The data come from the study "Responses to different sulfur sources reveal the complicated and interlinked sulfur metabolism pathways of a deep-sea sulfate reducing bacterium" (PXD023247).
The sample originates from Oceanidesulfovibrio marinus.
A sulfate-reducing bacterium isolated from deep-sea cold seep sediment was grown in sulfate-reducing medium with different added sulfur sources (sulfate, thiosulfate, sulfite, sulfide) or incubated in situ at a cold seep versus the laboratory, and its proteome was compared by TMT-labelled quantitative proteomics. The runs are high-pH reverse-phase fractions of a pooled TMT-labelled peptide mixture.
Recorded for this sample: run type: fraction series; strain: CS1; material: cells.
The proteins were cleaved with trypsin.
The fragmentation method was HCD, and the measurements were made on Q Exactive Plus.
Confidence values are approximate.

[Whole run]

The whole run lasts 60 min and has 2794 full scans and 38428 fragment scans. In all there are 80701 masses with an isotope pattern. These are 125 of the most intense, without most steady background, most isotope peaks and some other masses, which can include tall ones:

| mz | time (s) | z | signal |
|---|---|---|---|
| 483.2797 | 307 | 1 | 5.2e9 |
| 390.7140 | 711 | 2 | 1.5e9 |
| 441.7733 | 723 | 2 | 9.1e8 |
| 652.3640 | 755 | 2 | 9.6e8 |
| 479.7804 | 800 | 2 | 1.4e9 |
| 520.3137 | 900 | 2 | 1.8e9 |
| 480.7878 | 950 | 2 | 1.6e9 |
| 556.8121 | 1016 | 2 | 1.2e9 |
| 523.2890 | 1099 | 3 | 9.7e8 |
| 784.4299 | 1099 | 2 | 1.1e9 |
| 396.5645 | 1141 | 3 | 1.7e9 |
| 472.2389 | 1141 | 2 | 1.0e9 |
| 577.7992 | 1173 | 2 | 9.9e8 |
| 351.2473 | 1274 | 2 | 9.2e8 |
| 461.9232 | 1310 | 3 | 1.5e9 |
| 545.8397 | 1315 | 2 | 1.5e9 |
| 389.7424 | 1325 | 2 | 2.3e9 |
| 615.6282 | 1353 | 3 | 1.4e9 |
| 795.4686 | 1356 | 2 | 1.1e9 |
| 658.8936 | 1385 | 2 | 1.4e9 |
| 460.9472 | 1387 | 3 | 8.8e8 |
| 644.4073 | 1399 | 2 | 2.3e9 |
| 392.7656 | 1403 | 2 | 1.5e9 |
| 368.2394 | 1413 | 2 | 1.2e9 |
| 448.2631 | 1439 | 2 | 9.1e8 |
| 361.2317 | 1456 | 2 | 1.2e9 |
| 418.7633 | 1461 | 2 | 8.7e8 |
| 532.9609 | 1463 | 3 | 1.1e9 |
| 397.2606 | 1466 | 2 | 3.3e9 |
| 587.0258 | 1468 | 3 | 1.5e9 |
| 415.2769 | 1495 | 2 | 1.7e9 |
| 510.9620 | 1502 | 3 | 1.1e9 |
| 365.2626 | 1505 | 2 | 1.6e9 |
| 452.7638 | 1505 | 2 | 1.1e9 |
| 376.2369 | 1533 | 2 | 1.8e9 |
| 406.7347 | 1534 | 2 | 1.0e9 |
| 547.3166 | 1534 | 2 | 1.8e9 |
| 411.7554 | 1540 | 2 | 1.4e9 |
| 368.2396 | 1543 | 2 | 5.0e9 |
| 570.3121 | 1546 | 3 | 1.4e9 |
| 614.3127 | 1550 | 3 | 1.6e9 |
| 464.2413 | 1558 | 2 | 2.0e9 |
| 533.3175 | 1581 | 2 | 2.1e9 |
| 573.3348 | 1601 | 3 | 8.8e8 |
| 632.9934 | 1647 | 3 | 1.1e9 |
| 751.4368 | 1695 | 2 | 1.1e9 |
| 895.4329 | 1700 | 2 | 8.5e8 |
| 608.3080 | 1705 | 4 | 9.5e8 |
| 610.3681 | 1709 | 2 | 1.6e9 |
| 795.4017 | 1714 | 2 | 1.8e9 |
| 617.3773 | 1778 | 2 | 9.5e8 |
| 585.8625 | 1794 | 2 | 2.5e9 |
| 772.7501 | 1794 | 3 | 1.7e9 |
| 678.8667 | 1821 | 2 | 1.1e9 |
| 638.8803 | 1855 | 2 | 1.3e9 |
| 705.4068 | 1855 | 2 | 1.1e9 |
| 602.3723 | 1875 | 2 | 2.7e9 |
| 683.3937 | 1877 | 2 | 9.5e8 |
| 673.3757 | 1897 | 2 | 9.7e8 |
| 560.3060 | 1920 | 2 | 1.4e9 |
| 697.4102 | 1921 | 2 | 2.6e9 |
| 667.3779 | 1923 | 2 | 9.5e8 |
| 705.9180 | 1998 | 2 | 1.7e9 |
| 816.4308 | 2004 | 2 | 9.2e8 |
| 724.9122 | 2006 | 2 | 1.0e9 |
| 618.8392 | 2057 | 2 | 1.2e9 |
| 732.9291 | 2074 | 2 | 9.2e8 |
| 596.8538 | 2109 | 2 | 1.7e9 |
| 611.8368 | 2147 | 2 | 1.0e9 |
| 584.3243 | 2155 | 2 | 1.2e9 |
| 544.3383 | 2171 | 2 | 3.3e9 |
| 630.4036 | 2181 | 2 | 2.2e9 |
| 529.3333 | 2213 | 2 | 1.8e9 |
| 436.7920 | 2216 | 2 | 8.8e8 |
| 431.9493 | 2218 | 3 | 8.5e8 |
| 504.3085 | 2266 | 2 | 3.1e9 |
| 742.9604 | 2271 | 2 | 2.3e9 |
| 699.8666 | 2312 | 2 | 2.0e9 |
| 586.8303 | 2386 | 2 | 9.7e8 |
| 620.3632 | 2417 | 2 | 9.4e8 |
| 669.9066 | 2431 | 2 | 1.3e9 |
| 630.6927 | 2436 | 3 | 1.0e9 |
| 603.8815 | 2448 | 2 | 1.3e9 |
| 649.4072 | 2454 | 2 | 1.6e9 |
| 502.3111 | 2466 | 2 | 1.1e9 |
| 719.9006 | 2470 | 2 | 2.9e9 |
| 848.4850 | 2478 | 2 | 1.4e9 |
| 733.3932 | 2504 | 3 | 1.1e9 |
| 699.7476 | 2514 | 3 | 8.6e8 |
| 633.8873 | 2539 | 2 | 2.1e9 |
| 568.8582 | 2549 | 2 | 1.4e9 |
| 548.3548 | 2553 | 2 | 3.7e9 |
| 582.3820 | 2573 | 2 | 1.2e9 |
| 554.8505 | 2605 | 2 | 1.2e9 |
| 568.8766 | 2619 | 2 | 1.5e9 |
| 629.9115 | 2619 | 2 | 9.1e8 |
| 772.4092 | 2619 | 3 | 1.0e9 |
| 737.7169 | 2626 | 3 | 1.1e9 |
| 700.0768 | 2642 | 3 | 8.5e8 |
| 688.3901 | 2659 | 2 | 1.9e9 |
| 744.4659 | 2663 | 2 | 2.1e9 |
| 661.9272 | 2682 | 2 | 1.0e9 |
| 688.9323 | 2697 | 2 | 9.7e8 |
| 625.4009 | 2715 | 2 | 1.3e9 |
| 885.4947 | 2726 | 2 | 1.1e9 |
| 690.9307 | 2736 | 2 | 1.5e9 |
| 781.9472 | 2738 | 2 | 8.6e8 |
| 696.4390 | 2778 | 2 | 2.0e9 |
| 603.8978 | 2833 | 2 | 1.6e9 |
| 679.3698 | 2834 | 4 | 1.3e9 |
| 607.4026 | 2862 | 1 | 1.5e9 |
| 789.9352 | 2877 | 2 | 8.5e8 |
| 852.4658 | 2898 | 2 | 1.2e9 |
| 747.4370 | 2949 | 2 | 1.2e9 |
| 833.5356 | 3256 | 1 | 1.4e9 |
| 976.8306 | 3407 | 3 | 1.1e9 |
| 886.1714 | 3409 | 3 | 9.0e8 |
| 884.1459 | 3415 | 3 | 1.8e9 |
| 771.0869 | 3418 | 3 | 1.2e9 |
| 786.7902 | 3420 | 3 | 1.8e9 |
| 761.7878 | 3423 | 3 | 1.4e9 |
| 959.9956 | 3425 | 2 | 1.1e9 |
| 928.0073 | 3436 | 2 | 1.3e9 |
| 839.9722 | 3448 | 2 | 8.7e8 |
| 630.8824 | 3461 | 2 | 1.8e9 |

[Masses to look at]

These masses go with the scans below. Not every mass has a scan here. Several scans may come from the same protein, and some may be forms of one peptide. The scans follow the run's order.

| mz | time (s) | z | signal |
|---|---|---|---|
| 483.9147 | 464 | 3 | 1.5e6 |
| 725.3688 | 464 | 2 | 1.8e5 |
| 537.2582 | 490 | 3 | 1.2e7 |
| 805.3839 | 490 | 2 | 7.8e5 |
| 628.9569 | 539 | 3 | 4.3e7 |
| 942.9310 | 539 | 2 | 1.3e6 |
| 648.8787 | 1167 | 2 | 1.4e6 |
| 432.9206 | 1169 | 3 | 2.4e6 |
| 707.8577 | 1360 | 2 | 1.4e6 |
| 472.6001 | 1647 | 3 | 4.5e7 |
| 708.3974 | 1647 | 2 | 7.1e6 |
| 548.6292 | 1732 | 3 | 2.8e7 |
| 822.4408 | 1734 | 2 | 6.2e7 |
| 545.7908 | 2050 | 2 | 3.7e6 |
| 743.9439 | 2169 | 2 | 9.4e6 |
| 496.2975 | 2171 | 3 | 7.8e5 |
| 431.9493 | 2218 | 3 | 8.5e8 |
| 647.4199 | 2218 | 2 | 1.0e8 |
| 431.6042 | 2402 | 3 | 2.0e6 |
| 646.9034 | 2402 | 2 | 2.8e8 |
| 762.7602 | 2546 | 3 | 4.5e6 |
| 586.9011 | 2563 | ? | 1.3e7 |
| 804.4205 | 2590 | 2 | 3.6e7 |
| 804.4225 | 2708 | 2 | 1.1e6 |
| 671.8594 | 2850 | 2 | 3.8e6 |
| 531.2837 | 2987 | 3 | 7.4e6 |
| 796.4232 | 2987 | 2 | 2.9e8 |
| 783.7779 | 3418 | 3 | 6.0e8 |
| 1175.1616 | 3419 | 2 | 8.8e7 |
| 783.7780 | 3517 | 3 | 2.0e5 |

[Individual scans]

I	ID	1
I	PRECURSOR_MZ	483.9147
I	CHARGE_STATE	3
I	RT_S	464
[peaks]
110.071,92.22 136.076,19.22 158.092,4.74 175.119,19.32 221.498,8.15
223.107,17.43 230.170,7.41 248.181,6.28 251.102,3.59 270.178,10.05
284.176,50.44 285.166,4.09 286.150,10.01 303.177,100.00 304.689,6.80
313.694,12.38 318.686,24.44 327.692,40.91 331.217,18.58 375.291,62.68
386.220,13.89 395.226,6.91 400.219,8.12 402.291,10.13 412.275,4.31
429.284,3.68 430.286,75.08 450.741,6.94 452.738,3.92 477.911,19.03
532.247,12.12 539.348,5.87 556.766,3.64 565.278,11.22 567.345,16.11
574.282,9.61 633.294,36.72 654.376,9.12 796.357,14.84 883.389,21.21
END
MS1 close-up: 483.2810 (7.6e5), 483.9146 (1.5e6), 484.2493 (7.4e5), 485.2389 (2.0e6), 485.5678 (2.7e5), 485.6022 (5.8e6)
Sequences that fit: {"[+229.1629]-TVHSYTNDQR": "very high"}
Fragment annotation:
y(1): 175.12
y(2): 303.18
y(4): 532.25
y(5): 633.29
y(6): 796.36
y(7): 883.39
b(1): 331.22
b(2): 430.29
b(3): 567.35
b(3)++: 284.18
b(4): 654.38
b(4)++: 327.69
b(8)++: 574.28
y(1)-NH3: 158.09
y(2)-H2O: 285.17
y(2)-NH3: 286.15
b(2)-H2O: 412.28
b(4)-H2O++: 318.69
b(5)-H2O++: 400.22
b(6)-H2O++: 450.74
b(8)-H2O++: 565.28
a(2): 402.29
a(3): 539.35
parent-H2O+++: 477.91
internal-SY-CO: 223.11
internal-SY: 251.10
imm H: 110.07
imm Y: 136.08
intact tag: 230.17

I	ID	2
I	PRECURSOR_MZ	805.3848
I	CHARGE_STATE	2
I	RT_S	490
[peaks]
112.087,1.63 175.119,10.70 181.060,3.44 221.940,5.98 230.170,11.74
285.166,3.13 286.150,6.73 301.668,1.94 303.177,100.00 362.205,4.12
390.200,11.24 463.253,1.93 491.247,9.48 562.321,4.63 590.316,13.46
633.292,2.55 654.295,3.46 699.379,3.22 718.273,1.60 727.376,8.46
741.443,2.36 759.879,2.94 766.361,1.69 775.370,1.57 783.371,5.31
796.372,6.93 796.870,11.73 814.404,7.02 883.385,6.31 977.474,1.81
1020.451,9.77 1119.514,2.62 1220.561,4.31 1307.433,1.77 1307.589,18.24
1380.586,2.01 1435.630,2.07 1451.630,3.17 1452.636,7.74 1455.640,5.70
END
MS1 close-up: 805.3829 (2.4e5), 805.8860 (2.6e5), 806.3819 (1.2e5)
Against scan 1, the neutral mass is about 160.03 Da heavier. Shared peaks include that scan's y(1), y(2), y(5) and y(7). Shifted by that mass, divided by the ion's charge: scan 1's b(1) to 491.25 (b(2) here), b(2) to 590.32 (b(3) here), b(3) to 727.38 (b(4) here), b(4) to 814.40 (b(5) here), b(8)++ to 654.30 (b(9)++ here).
Sequences that fit: {"[+229.1629]-C[+57.0215]TVHSYTNDQR": "very high"}
Fragment annotation:
y(1): 175.12
y(2): 303.18
y(5): 633.29
y(7): 883.39
y(8): 1020.45
y(9): 1119.51
y(10): 1220.56
b(1): 390.20
b(2): 491.25
b(3): 590.32
b(4): 727.38
b(5): 814.40
b(6): 977.47
b(9): 1307.59
b(9)++: 654.30
b(10): 1435.63
y(2)-H2O: 285.17
y(2)-NH3: 286.15
a(1): 362.21
a(2): 463.25
a(3): 562.32
a(4): 699.38
parent-NH3++: 796.87
imm R-NH3: 112.09
intact tag: 230.17

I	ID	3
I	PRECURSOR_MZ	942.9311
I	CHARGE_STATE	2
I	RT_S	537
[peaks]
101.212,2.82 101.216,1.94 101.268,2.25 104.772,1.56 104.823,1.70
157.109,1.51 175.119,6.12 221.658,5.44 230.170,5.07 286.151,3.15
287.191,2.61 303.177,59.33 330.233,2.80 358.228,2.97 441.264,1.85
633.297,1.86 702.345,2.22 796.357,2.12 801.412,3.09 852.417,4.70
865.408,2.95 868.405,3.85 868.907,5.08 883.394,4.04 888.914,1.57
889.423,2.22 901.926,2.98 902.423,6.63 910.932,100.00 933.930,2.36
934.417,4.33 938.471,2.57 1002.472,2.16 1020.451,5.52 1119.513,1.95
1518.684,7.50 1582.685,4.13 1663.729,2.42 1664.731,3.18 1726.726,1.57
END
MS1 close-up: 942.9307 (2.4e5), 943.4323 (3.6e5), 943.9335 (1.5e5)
Against scan 2, the neutral mass is about 275.09 Da heavier. Recurring here: scan 2's y(1), y(2), y(5), y(7), y(8) and y(9). Shifted by that mass: that scan's b(3) to 865.41 (b(6) here), b(4) to 1002.47 (b(7) here), b(9) to 1582.69 (b(12) here).
Sequences that fit: {"[+229.1629]-GAM[+15.9949]C[+57.0215]TVHSYTNDQR": "very high"}
Fragment annotation:
y(1): 175.12
y(2): 303.18
y(5): 633.30
y(6): 796.36
y(7): 883.39
y(8): 1020.45
y(9): 1119.51
b(1): 287.19
b(2): 358.23
b(6): 865.41
b(7): 1002.47
b(12): 1582.69
y(1)-H2O: 157.11
y(2)-NH3: 286.15
b(3)-CH4SO: 441.26
b(5)-CH4SO: 702.35
b(6)-CH4SO: 801.41
b(7)-CH4SO: 938.47
b(12)-CH4SO: 1518.68
a(2): 330.23
parent-CH4SO++: 910.93
parent-H2O++: 933.93
parent-NH3++: 934.42
intact tag: 230.17

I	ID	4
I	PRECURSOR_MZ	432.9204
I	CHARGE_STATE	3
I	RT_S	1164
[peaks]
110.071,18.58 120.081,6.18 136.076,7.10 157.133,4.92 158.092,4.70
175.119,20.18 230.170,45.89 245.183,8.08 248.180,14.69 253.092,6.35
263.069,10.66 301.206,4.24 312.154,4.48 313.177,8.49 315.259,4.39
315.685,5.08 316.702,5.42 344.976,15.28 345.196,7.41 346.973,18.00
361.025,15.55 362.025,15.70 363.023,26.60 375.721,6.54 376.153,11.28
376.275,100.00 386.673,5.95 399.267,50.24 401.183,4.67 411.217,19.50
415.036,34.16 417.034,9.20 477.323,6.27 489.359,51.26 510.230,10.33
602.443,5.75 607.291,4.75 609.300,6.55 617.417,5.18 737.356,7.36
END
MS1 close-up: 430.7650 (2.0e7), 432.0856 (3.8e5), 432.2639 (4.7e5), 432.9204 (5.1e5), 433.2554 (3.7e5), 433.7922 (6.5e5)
Sequences that fit: {"SAVHDVAGALK[+229.1629]": "very high"}
Fragment annotation:
y(1): 376.28
y(2): 489.36
y(2)++: 245.18
y(4): 617.42
b(5): 510.23
b(6): 609.30
b(8): 737.36
imm H: 110.07
intact tag: 230.17

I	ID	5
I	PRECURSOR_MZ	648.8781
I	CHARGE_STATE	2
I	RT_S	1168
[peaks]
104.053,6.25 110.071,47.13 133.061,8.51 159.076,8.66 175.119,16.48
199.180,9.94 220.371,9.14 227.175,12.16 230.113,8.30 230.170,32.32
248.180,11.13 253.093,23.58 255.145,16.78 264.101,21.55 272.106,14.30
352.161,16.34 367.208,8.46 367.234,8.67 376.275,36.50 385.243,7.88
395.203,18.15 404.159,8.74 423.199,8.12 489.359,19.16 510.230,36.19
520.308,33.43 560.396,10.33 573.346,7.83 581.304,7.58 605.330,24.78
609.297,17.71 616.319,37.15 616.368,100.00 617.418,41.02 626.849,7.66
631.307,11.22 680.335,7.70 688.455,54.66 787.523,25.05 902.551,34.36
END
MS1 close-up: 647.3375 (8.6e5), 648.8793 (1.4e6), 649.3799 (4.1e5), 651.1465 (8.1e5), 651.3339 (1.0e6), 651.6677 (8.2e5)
Same neutral mass as scan 4, in a different charge state and at about the same time. The peaks in common include that scan's b(5), b(6), y(1), y(2) and y(4).
Sequences that fit: {"SAVHDVAGALK[+229.1629]": "very high"}
Fragment annotation:
y(1): 376.28
y(2): 489.36
y(3): 560.40
y(4): 617.42
y(5): 688.46
y(6): 787.52
y(7): 902.55
y(8)++: 520.31
b(2): 159.08
b(4): 395.20
b(5): 510.23
b(6): 609.30
b(7): 680.34
a(4): 367.21
a(6): 581.30
internal-HD: 253.09
internal-VHD: 352.16
internal-AVHD: 423.20
imm H: 110.07
intact tag: 230.17

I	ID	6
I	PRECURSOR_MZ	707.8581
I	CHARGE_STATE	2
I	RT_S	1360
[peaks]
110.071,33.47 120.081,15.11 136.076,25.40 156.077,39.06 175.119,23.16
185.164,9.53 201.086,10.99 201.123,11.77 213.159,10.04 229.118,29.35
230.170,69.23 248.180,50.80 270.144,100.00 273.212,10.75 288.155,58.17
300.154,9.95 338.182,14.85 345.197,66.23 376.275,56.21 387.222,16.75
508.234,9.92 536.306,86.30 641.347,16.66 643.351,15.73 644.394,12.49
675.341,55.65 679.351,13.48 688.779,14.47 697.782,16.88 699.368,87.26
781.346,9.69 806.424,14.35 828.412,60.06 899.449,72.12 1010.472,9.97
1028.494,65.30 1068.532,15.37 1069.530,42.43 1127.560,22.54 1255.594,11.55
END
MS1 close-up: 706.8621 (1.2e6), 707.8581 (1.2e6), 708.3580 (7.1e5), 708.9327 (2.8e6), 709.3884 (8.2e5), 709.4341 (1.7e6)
Sequences that fit: {"SSIVEAEYC[+57.0215]K[+229.1629]": "very high"}
Fragment annotation:
y(1): 376.28
y(2): 536.31
y(3): 699.37
y(4): 828.41
y(5): 899.45
y(6): 1028.49
y(7): 1127.56
b(3): 288.16
b(4): 387.22
y(6)-H2O: 1010.47
b(3)-H2O: 270.14
internal-IV-CO: 185.16
internal-EA: 201.09
internal-SI: 201.12
internal-IV: 213.16
internal-VE: 229.12
internal-VEA: 300.15
imm Y: 136.08
intact tag: 230.17

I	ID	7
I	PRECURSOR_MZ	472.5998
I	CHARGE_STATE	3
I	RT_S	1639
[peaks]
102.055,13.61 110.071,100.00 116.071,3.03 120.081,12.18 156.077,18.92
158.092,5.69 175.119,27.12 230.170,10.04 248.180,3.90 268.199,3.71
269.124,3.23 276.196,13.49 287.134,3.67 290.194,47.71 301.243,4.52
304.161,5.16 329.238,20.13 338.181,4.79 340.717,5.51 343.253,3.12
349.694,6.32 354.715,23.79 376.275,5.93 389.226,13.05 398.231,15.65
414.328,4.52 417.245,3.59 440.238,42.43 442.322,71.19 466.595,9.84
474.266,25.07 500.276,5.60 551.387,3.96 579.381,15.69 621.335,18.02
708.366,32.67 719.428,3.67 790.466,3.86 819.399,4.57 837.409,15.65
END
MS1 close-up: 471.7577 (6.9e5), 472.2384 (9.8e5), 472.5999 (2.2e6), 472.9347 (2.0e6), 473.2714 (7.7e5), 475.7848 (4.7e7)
Sequences that fit: {"[+229.1629]-VIHESFGIER": "very high"}
Fragment annotation:
y(1): 175.12
y(2): 304.16
y(3): 417.25
y(4): 474.27
y(5): 621.34
y(6): 708.37
y(7): 837.41
b(1): 329.24
b(2): 442.32
b(3): 579.38
b(3)++: 290.19
b(4)++: 354.72
b(5)++: 398.23
b(7)++: 500.28
y(1)-NH3: 158.09
y(2)-NH3: 287.13
y(7)-H2O: 819.40
b(5)-H2O++: 389.23
a(1): 301.24
a(2): 414.33
a(3): 551.39
parent-H2O+++: 466.60
imm E: 102.06
imm H: 110.07
imm F: 120.08
intact tag: 230.17

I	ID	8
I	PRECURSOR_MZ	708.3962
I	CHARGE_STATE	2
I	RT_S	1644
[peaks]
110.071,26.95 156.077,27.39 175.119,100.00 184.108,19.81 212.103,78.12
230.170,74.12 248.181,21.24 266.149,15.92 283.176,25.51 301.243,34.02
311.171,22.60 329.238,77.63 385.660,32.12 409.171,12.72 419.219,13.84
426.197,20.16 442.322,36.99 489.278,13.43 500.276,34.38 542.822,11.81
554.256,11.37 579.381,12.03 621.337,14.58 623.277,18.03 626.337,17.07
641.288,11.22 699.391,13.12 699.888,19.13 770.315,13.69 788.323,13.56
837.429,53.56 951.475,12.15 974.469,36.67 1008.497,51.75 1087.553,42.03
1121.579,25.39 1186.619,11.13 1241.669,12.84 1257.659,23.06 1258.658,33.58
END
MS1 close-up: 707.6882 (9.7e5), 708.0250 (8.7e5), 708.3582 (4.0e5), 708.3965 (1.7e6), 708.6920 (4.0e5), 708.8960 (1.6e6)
Same neutral mass as scan 7, at another charge and at about the same time. Shared peaks include scan 7's b(1), b(2), b(3), b(7)++, y(1) and y(5).
Sequences that fit: {"[+229.1629]-VIHESFGIER": "very high"}
Fragment annotation:
y(1): 175.12
y(5): 621.34
y(5)++: 311.17
y(8): 974.47
y(9): 1087.55
b(1): 329.24
b(2): 442.32
b(3): 579.38
b(7)++: 500.28
b(9): 1241.67
a(1): 301.24
parent-H2O++: 699.39
parent-NH3++: 699.89
imm H: 110.07
intact tag: 230.17

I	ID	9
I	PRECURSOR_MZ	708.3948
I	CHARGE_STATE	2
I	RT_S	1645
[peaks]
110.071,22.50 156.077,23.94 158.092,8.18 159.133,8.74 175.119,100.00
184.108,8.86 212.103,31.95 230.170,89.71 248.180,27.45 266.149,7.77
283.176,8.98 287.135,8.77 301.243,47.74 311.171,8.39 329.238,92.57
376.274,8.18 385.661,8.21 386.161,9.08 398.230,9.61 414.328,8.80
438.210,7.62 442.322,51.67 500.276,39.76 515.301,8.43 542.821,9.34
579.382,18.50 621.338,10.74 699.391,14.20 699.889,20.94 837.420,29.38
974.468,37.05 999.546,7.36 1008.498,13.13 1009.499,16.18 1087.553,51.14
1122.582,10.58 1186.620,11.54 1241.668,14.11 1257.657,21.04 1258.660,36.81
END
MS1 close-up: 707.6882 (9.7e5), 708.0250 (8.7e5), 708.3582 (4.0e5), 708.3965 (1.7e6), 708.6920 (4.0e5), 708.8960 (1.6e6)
The same neutral mass as scan 7, in a different charge state and at about the same time. The peaks in common include scan 7's b(1), b(2), b(3), b(5)++, b(7)++, y(1) and y(5).
Sequences that fit: {"[+229.1629]-VIHESFGIER": "very high"}
Fragment annotation:
y(1): 175.12
y(5): 621.34
y(5)++: 311.17
y(8): 974.47
y(9): 1087.55
b(1): 329.24
b(2): 442.32
b(3): 579.38
b(5)++: 398.23
b(7): 999.55
b(7)++: 500.28
b(9): 1241.67
y(1)-NH3: 158.09
y(2)-NH3: 287.14
a(1): 301.24
a(2): 414.33
parent-H2O++: 699.39
parent-NH3++: 699.89
imm H: 110.07
intact tag: 230.17

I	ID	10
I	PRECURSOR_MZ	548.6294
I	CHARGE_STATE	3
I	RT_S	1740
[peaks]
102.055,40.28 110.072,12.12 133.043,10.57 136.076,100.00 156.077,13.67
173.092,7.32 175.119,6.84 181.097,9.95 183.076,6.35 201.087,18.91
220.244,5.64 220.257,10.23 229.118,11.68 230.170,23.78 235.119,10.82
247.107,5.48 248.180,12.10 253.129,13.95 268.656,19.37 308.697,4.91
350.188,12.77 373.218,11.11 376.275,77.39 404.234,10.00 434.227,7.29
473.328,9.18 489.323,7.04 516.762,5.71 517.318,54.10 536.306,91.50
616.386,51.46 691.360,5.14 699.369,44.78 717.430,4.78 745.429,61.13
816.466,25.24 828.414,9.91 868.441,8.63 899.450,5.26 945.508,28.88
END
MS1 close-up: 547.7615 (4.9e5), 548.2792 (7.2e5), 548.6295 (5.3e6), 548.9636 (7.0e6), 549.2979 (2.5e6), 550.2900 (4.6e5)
Relative to scan 6, this peptide measures about 229.16 Da heavier. Recurring here: that scan's y(1), y(2), y(3), y(4) and y(5). Shifted by that mass: scan 6's b(3) to 517.32, b(4) to 616.39.
Sequences that fit: {"[+229.1629]-SSIVEAEYC[+57.0215]K[+229.1629]": "very high"}
Fragment annotation:
y(1): 376.28
y(2): 536.31
y(2)++: 268.66
y(3): 699.37
y(3)++: 350.19
y(4): 828.41
y(5): 899.45
b(2): 404.23
b(3): 517.32
b(4): 616.39
b(5): 745.43
b(6): 816.47
b(7): 945.51
a(3): 489.32
a(5): 717.43
internal-EA-CO: 173.09
internal-EA-H2O: 183.08
internal-EA: 201.09
internal-VE: 229.12
imm E: 102.06
imm C(cam): 133.04
imm Y: 136.08
intact tag: 230.17

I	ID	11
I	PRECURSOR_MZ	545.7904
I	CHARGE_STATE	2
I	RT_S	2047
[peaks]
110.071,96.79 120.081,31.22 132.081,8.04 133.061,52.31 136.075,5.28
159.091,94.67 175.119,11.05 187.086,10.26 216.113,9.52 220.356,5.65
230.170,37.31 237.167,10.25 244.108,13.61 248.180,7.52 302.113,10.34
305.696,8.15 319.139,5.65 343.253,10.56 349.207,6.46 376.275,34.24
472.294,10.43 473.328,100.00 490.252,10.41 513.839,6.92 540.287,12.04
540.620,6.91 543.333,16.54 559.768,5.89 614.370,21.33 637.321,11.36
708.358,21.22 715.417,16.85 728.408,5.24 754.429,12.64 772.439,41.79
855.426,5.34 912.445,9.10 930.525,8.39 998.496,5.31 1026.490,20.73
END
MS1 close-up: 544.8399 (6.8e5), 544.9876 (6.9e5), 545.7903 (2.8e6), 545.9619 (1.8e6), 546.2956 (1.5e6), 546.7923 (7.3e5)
Sequences that fit: {"[+229.1629]-IEAATGWN": "very high"}
Fragment annotation:
y(1): 133.06
y(2): 319.14
b(1): 343.25
b(2): 472.29
b(3): 543.33
b(4): 614.37
b(5): 715.42
b(6): 772.44
y(2)-NH3: 302.11
b(6)-H2O: 754.43
imm W: 159.09
intact tag: 230.17

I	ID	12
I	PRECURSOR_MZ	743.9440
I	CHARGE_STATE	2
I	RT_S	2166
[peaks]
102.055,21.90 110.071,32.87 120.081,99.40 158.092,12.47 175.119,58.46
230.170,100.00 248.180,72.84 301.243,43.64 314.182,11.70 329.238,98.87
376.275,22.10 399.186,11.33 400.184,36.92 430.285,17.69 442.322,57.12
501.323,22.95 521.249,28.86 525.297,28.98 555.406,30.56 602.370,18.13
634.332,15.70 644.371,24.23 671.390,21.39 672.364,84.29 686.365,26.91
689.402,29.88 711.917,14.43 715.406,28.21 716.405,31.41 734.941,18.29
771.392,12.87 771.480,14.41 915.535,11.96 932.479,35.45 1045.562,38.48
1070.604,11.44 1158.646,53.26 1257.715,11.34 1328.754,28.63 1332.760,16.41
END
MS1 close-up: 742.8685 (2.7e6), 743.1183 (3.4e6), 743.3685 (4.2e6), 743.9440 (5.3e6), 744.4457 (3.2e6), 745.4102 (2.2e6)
Sequences that fit: {"[+229.1629]-VILSESGVAAGVR": "very high"}
Fragment annotation:
y(1): 175.12
y(8): 716.41
y(10): 932.48
y(11): 1045.56
y(12): 1158.65
b(1): 329.24
b(2): 442.32
b(3): 555.41
b(5): 771.48
b(7): 915.54
y(1)-NH3: 158.09
y(3)-NH3: 314.18
a(1): 301.24
parent-H2O++: 734.94
imm E: 102.06
intact tag: 230.17

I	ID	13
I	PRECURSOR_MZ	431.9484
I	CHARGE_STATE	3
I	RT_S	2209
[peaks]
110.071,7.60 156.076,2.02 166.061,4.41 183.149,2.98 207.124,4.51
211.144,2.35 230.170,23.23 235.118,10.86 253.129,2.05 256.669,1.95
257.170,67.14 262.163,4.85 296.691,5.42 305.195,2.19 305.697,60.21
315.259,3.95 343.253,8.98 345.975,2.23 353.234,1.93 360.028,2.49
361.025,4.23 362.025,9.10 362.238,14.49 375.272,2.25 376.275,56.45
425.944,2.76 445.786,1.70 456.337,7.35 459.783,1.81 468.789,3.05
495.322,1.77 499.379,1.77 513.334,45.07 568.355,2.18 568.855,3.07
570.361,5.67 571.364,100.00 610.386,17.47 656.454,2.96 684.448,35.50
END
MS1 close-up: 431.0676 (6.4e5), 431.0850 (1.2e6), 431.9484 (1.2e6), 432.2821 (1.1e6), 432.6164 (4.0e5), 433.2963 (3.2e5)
Sequences that fit: {"[+229.1629]-ILDLPHK[+229.1629]": "very high"}
Fragment annotation:
y(1): 376.28
y(2): 513.33
y(2)++: 257.17
y(3): 610.39
y(3)++: 305.70
y(4)++: 362.24
b(1): 343.25
b(2): 456.34
b(3): 571.36
b(4): 684.45
b(6)++: 459.78
y(2)-H2O: 495.32
a(1): 315.26
a(4): 656.45
parent-H2O+++: 425.94
internal-LP-CO: 183.15
internal-PH-CO: 207.12
internal-LP: 211.14
internal-PH: 235.12
imm H: 110.07
intact tag: 230.17

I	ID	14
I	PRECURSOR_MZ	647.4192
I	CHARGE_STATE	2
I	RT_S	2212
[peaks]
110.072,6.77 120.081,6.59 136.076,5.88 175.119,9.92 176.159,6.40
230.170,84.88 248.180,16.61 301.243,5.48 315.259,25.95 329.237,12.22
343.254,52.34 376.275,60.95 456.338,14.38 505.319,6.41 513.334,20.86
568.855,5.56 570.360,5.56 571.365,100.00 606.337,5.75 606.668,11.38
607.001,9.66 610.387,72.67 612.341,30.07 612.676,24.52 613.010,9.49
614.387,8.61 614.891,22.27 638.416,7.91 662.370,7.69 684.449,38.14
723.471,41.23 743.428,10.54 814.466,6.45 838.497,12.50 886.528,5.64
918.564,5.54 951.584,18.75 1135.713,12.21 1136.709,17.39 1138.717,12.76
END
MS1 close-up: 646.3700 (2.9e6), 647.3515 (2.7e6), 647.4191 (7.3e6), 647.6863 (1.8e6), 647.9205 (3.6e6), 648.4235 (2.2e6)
The same neutral mass as scan 13, in a different charge state and at about the same time. Recurring here: that scan's b(1), b(2), b(3), b(4), y(1), y(2) and y(3).
Sequences that fit: {"[+229.1629]-ILDLPHK[+229.1629]": "very high"}
Fragment annotation:
y(1): 376.28
y(2): 513.33
y(3): 610.39
y(4): 723.47
y(5): 838.50
y(6): 951.58
b(1): 343.25
b(2): 456.34
b(3): 571.37
b(4): 684.45
b(6): 918.56
a(1): 315.26
parent-H2O++: 638.42
imm H: 110.07
intact tag: 230.17

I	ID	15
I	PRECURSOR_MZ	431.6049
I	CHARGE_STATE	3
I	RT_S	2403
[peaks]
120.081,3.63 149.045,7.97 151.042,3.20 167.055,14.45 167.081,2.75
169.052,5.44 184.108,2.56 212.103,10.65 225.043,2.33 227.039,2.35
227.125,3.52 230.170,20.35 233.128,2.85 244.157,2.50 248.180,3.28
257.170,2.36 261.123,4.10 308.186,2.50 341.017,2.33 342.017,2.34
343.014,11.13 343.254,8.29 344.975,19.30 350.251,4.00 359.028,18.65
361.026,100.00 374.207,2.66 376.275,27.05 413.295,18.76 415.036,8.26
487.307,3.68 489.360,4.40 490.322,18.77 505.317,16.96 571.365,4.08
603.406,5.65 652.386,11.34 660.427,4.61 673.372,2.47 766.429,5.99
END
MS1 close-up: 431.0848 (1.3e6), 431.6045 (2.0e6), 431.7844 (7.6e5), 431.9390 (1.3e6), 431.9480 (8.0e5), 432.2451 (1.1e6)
Sequences that fit: {"[+229.1629]-LFLGQEK[+229.1629]": "very high"}
Fragment annotation:
y(1): 376.28
y(2): 505.32
b(1): 343.25
b(2): 490.32
b(3): 603.41
b(4): 660.43
y(2)-H2O: 487.31
y(2)-H2O++: 244.16
y(3)-H2O++: 308.19
y(4)-NH3: 673.37
imm F: 120.08
intact tag: 230.17

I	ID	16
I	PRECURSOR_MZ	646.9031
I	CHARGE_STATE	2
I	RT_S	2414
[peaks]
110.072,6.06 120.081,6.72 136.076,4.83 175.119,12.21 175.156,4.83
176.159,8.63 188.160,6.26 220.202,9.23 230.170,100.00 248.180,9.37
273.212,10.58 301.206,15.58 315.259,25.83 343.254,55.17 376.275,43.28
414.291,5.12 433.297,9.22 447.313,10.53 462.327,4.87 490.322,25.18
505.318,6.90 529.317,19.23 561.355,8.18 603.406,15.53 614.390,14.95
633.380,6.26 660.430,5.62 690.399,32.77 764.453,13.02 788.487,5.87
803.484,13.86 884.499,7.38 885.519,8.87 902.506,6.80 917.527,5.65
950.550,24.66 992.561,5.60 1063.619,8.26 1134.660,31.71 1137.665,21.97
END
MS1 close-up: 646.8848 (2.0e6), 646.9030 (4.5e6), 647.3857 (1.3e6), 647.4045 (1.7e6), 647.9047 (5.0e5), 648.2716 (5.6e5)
Same neutral mass as scan 15, in a different charge state and at about the same time. Shared peaks include scan 15's b(1), b(2), b(3), b(4), y(1) and y(2).
Sequences that fit: {"[+229.1629]-LFLGQEK[+229.1629]": "very high"}
Fragment annotation:
y(1): 376.28
y(2): 505.32
y(3): 633.38
y(4): 690.40
y(5): 803.48
y(6): 950.55
b(1): 343.25
b(2): 490.32
b(3): 603.41
b(4): 660.43
b(5): 788.49
b(6): 917.53
a(1): 315.26
a(2): 462.33
imm F: 120.08
intact tag: 230.17

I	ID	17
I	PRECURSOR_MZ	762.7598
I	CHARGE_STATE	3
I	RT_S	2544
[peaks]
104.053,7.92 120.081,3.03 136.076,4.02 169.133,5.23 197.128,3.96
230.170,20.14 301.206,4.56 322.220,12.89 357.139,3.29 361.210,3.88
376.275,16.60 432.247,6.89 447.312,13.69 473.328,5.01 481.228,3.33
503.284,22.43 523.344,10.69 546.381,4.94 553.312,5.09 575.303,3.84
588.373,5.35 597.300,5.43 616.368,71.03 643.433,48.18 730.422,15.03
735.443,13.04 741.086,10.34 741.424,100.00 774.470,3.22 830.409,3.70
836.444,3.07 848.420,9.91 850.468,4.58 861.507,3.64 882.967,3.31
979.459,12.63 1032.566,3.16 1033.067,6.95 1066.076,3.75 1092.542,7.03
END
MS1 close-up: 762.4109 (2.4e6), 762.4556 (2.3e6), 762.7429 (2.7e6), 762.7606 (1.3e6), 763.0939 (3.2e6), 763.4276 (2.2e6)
Sequences that fit: {"[+229.1629]-GILGYSERPLVSM[+15.9949]DFK[+229.1629]": "low"}
Fragment annotation:
y(1): 376.28
y(2): 523.34
b(8)++: 553.31
parent-CH4SO+++: 741.42
imm M: 104.05
imm F: 120.08
imm Y: 136.08
intact tag: 230.17

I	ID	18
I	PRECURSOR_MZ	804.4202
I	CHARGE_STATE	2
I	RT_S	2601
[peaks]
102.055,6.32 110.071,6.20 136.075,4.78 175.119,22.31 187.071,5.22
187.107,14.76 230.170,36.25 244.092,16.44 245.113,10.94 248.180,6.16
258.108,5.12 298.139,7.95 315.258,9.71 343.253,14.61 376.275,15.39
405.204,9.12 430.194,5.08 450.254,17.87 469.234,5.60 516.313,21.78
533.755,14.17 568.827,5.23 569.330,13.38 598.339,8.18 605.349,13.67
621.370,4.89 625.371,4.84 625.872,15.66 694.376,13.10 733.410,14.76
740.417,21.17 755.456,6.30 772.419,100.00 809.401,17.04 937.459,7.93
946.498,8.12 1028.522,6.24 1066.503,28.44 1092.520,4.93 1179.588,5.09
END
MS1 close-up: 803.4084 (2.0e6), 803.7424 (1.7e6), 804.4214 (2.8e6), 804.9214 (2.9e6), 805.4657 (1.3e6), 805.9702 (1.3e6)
Sequences that fit: {"[+229.1629]-LM[+15.9949]GDAFPDLVER": "high"}
Fragment annotation:
y(1): 175.12
y(4): 516.31
y(8): 946.50
b(1): 343.25
b(8): 1092.52
b(4)-CH4SO: 598.34
b(8)-CH4SO: 1028.52
a(1): 315.26
parent-CH4SO++: 772.42
imm E: 102.06
intact tag: 230.17

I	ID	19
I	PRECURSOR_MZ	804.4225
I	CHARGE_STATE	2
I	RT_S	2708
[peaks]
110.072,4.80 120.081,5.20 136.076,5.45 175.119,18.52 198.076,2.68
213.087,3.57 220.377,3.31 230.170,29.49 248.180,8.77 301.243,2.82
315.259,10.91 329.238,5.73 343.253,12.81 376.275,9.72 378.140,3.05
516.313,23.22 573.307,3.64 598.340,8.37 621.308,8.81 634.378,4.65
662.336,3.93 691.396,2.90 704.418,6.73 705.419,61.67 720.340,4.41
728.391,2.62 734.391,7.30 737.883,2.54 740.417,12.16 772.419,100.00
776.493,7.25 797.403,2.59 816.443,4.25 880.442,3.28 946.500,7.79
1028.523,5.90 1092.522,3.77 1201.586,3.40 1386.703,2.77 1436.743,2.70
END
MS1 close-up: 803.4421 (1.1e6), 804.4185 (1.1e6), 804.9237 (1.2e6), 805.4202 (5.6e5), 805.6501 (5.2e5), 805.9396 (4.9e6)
Same precursor as scan 18, but 2 min later. The peaks in common include that scan's b(1), b(8), y(1), y(4) and y(8).
Sequences that fit: {"[+229.1629]-LM[+15.9949]GDAFPDLVER": "high"}
Fragment annotation:
y(1): 175.12
y(4): 516.31
y(6): 728.39
y(8): 946.50
b(1): 343.25
b(4): 662.34
b(6): 880.44
b(8): 1092.52
y(11)-CH4SO: 1201.59
b(4)-CH4SO: 598.34
b(6)-CH4SO: 816.44
b(8)-CH4SO: 1028.52
a(1): 315.26
parent-CH4SO++: 772.42
imm F: 120.08
intact tag: 230.17

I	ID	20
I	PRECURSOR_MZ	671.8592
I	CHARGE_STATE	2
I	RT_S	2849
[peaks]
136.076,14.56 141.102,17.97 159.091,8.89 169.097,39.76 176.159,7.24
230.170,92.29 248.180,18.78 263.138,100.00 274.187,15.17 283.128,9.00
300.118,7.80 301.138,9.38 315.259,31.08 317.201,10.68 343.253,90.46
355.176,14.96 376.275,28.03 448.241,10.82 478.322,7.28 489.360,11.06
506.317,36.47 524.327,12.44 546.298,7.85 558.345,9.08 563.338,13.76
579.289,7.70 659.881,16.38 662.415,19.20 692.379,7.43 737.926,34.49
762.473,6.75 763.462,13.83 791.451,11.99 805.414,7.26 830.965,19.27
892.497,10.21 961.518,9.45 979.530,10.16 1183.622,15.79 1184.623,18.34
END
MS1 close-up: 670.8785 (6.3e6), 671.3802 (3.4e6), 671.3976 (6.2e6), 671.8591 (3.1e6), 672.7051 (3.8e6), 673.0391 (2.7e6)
Sequences that fit: {"[+229.1629]-GYLVTESTPF": "very high"}
Fragment annotation:
y(2): 263.14
b(3): 563.34
b(5): 763.46
b(6): 892.50
b(7): 979.53
b(7)-H2O: 961.52
imm Y: 136.08
intact tag: 230.17

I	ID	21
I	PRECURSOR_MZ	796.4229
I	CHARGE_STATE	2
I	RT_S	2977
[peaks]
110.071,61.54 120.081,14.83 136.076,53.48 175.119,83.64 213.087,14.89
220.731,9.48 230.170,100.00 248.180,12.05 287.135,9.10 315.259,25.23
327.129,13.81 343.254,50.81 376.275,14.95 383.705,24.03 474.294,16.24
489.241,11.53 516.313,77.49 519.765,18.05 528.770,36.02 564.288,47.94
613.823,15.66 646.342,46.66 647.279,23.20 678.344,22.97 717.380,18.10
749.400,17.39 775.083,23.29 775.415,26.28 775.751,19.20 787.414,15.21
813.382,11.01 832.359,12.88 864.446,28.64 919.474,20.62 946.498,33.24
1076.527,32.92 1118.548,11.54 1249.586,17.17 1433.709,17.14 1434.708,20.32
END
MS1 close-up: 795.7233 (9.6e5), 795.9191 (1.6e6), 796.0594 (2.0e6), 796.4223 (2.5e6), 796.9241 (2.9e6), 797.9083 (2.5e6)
Compared with scan 18, the neutral mass is about 15.99 Da lighter. The peaks in common include that scan's b(1), y(1), y(4) and y(8). Moved by the same mass: that scan's b(8) to 1076.53.
Sequences that fit: {"[+229.1629]-LMGDAFPDLVER": "very high"}
Fragment annotation:
y(1): 175.12
y(4): 516.31
y(8): 946.50
y(10): 1118.55
y(11): 1249.59
b(1): 343.25
b(2): 474.29
b(4): 646.34
b(5): 717.38
b(6): 864.45
b(8): 1076.53
y(2)-NH3: 287.14
a(1): 315.26
parent-H2O++: 787.41
internal-PD: 213.09
imm F: 120.08
intact tag: 230.17

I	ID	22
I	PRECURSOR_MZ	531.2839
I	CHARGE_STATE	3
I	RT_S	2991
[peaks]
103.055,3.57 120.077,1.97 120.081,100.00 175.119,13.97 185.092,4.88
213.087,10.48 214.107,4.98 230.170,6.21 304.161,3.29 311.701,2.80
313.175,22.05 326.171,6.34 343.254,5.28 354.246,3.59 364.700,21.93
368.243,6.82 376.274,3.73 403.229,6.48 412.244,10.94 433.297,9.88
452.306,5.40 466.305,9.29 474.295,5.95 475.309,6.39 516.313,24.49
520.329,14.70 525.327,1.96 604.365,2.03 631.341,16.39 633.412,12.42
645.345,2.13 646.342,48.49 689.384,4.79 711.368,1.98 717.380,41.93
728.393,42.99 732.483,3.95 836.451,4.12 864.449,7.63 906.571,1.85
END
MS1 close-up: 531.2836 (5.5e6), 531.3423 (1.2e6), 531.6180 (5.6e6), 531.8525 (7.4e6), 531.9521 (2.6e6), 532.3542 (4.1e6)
Same neutral mass as scan 21, in a different charge state and at about the same time. The peaks in common include that scan's b(1), b(2), b(4), b(5), b(6), y(1) and y(4).
Sequences that fit: {"[+229.1629]-LMGDAFPDLVER": "very high"}
Fragment annotation:
y(1): 175.12
y(2): 304.16
y(3): 403.23
y(4): 516.31
y(5): 631.34
y(6): 728.39
y(6)++: 364.70
b(1): 343.25
b(2): 474.30
b(4): 646.34
b(5): 717.38
b(6): 864.45
y(6)-NH3: 711.37
a(5): 689.38
a(6): 836.45
internal-PD-CO: 185.09
internal-PD: 213.09
internal-PDL: 326.17
imm F: 120.08
intact tag: 230.17

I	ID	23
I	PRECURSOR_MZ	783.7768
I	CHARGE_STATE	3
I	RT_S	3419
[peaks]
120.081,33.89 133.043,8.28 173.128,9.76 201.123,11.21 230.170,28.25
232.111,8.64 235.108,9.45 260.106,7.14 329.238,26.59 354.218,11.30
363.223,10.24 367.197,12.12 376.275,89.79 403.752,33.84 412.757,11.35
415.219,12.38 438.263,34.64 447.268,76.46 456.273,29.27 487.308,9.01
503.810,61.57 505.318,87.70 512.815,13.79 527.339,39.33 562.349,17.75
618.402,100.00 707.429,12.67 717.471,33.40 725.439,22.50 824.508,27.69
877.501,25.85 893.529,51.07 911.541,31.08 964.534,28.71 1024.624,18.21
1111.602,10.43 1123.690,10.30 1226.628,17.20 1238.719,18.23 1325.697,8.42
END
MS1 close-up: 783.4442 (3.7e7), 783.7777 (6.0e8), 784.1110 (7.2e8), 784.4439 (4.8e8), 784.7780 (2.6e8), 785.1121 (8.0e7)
Sequences that fit: {"[+229.1629]-VPTPTVSIVDFSC[+57.0215]VLEK[+229.1629]": "very high"}
Fragment annotation:
y(1): 376.28
y(2): 505.32
y(3): 618.40
y(4): 717.47
y(5): 877.50
y(6): 964.53
y(7): 1111.60
y(8): 1226.63
y(9): 1325.70
b(1): 329.24
b(3): 527.34
b(5): 725.44
b(6): 824.51
b(7): 911.54
b(8): 1024.62
b(9): 1123.69
b(10): 1238.72
y(2)-H2O: 487.31
b(5)-H2O: 707.43
b(7)-H2O: 893.53
internal-TV-CO: 173.13
internal-TV: 201.12
internal-C[+57.0215]V-CO: 232.11
internal-FS: 235.11
internal-C[+57.0215]V: 260.11
internal-SIVD: 415.22
imm F: 120.08
imm C(cam): 133.04
intact tag: 230.17

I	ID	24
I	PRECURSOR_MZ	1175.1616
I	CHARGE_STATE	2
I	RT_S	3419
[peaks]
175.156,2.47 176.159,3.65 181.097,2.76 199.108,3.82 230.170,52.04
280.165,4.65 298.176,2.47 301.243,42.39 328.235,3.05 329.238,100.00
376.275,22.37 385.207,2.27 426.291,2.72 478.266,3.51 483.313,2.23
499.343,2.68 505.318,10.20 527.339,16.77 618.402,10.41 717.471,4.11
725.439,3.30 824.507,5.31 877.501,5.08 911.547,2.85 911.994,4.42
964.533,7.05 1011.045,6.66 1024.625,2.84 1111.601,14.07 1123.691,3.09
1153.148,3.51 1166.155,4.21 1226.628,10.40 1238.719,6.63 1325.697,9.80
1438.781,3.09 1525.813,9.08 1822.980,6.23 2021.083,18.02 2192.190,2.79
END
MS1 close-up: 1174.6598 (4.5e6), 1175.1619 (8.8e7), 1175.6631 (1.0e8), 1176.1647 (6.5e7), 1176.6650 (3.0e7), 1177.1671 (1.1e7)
Same neutral mass as scan 23, at another charge and at about the same time. Shared peaks include that scan's y(2), y(3), y(4), y(5), y(6), y(7), y(8) and y(9).
Sequences that fit: {"[+229.1629]-VPTPTVSIVDFSC[+57.0215]VLEK[+229.1629]": "very high"}
Fragment annotation:
y(1): 376.28
y(2): 505.32
y(3): 618.40
y(4): 717.47
y(5): 877.50
y(6): 964.53
y(7): 1111.60
y(8): 1226.63
y(9): 1325.70
y(10): 1438.78
y(11): 1525.81
y(14): 1822.98
y(14)++: 911.99
y(16): 2021.08
y(16)++: 1011.05
b(1): 329.24
b(2): 426.29
b(3): 527.34
b(5): 725.44
b(6): 824.51
b(7): 911.55
b(8): 1024.63
b(9): 1123.69
b(10): 1238.72
a(1): 301.24
a(3): 499.34
parent-H2O++: 1166.16
internal-PT-H2O: 181.10
internal-PT: 199.11
internal-PTV-H2O: 280.17
internal-PTV: 298.18
internal-PTVS: 385.21
intact tag: 230.17

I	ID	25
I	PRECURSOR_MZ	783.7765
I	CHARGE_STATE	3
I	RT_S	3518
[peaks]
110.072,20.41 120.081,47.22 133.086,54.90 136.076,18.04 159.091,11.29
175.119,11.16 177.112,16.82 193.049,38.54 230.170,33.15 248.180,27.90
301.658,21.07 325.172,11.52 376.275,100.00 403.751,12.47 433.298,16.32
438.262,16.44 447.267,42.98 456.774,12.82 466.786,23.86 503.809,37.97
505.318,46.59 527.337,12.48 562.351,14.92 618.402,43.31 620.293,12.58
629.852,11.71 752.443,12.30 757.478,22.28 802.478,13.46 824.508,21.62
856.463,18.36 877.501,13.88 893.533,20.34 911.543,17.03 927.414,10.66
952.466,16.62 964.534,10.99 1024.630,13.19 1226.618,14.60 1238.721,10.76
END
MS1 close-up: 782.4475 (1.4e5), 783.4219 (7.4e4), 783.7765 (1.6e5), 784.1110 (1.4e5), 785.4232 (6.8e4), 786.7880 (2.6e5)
The same precursor as scan 23, but 2 min later. Shared peaks include scan 23's b(8), b(10), y(1), y(2), y(3), y(5), y(6) and y(8).
Sequences that fit: {"[+229.1629]-VPTPTVSIVDFSC[+57.0215]VLEK[+229.1629]": "very high"}
Fragment annotation:
y(1): 376.28
y(2): 505.32
y(3): 618.40
y(5): 877.50
y(6): 964.53
y(8): 1226.62
b(3): 527.34
b(6): 824.51
b(7): 911.54
b(8): 1024.63
b(10): 1238.72
b(7)-H2O: 893.53
imm F: 120.08
intact tag: 230.17

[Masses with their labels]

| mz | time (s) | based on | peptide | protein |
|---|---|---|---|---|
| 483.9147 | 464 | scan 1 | [+229.1629]-TVHSYTNDQR | gap |
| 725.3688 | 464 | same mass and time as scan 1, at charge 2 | [+229.1629]-TVHSYTNDQR | gap |
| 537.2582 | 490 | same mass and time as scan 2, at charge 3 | [+229.1629]-C[+57.0215]TVHSYTNDQR | gap |
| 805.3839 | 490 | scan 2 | [+229.1629]-C[+57.0215]TVHSYTNDQR | gap |
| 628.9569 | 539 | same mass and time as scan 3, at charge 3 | [+229.1629]-GAM[+15.9949]C[+57.0215]TVHSYTNDQR | gap |
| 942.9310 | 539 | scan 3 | [+229.1629]-GAM[+15.9949]C[+57.0215]TVHSYTNDQR | gap |
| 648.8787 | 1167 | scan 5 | SAVHDVAGALK[+229.1629] | alaS |
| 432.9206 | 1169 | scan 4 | SAVHDVAGALK[+229.1629] | alaS |
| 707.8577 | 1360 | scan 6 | SSIVEAEYC[+57.0215]K[+229.1629] | gap |
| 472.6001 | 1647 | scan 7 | [+229.1629]-VIHESFGIER | gap |
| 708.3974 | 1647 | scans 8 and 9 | [+229.1629]-VIHESFGIER | gap |
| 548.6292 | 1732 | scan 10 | [+229.1629]-SSIVEAEYC[+57.0215]K[+229.1629] | gap |
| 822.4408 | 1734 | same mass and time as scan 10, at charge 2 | [+229.1629]-SSIVEAEYC[+57.0215]K[+229.1629] | gap |
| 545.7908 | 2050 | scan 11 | [+229.1629]-IEAATGWN | alaS |
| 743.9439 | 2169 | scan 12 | [+229.1629]-VILSESGVAAGVR | alaS |
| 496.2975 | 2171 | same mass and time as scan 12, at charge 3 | [+229.1629]-VILSESGVAAGVR | alaS |
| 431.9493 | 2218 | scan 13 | [+229.1629]-ILDLPHK[+229.1629] | gap |
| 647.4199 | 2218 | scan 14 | [+229.1629]-ILDLPHK[+229.1629] | gap |
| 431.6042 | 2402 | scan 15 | [+229.1629]-LFLGQEK[+229.1629] | alaS |
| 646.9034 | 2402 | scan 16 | [+229.1629]-LFLGQEK[+229.1629] | alaS |
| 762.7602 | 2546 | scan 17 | [+229.1629]-GILGYSERPLVSM[+15.9949]DFK[+229.1629] (uncertain) | gap, if the peptide is right |
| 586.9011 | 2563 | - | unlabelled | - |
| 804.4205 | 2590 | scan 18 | [+229.1629]-LM[+15.9949]GDAFPDLVER | alaS |
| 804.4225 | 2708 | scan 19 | [+229.1629]-LM[+15.9949]GDAFPDLVER | alaS |
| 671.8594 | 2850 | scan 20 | [+229.1629]-GYLVTESTPF | alaS |
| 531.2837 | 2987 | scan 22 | [+229.1629]-LMGDAFPDLVER | alaS |
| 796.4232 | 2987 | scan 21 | [+229.1629]-LMGDAFPDLVER | alaS |
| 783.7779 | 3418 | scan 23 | [+229.1629]-VPTPTVSIVDFSC[+57.0215]VLEK[+229.1629] | gap |
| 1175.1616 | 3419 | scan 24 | [+229.1629]-VPTPTVSIVDFSC[+57.0215]VLEK[+229.1629] | gap |
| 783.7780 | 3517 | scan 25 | [+229.1629]-VPTPTVSIVDFSC[+57.0215]VLEK[+229.1629] | gap |

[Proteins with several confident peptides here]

- Scans 1, 2, 3, 6, 7, 8, 9, 10, 13, 14, 23, 24 and 25: 7 peptides of Glyceraldehyde-3-phosphate dehydrogenase (gap, A0A6P1ZJK8). These scans cover residues 166-196, 237-253 and 294-303 of its 338 residues. Scan 17 may belong here too.
- Scans 4, 5, 11, 12, 15, 16, 18, 19, 20, 21 and 22: 6 peptides of Alanine--tRNA ligase (alaS, A0ABX6NMT4). These scans cover residues 51-57, 338-349, 497-506, 690-702, 704-711 and 721-731 of its 885 residues.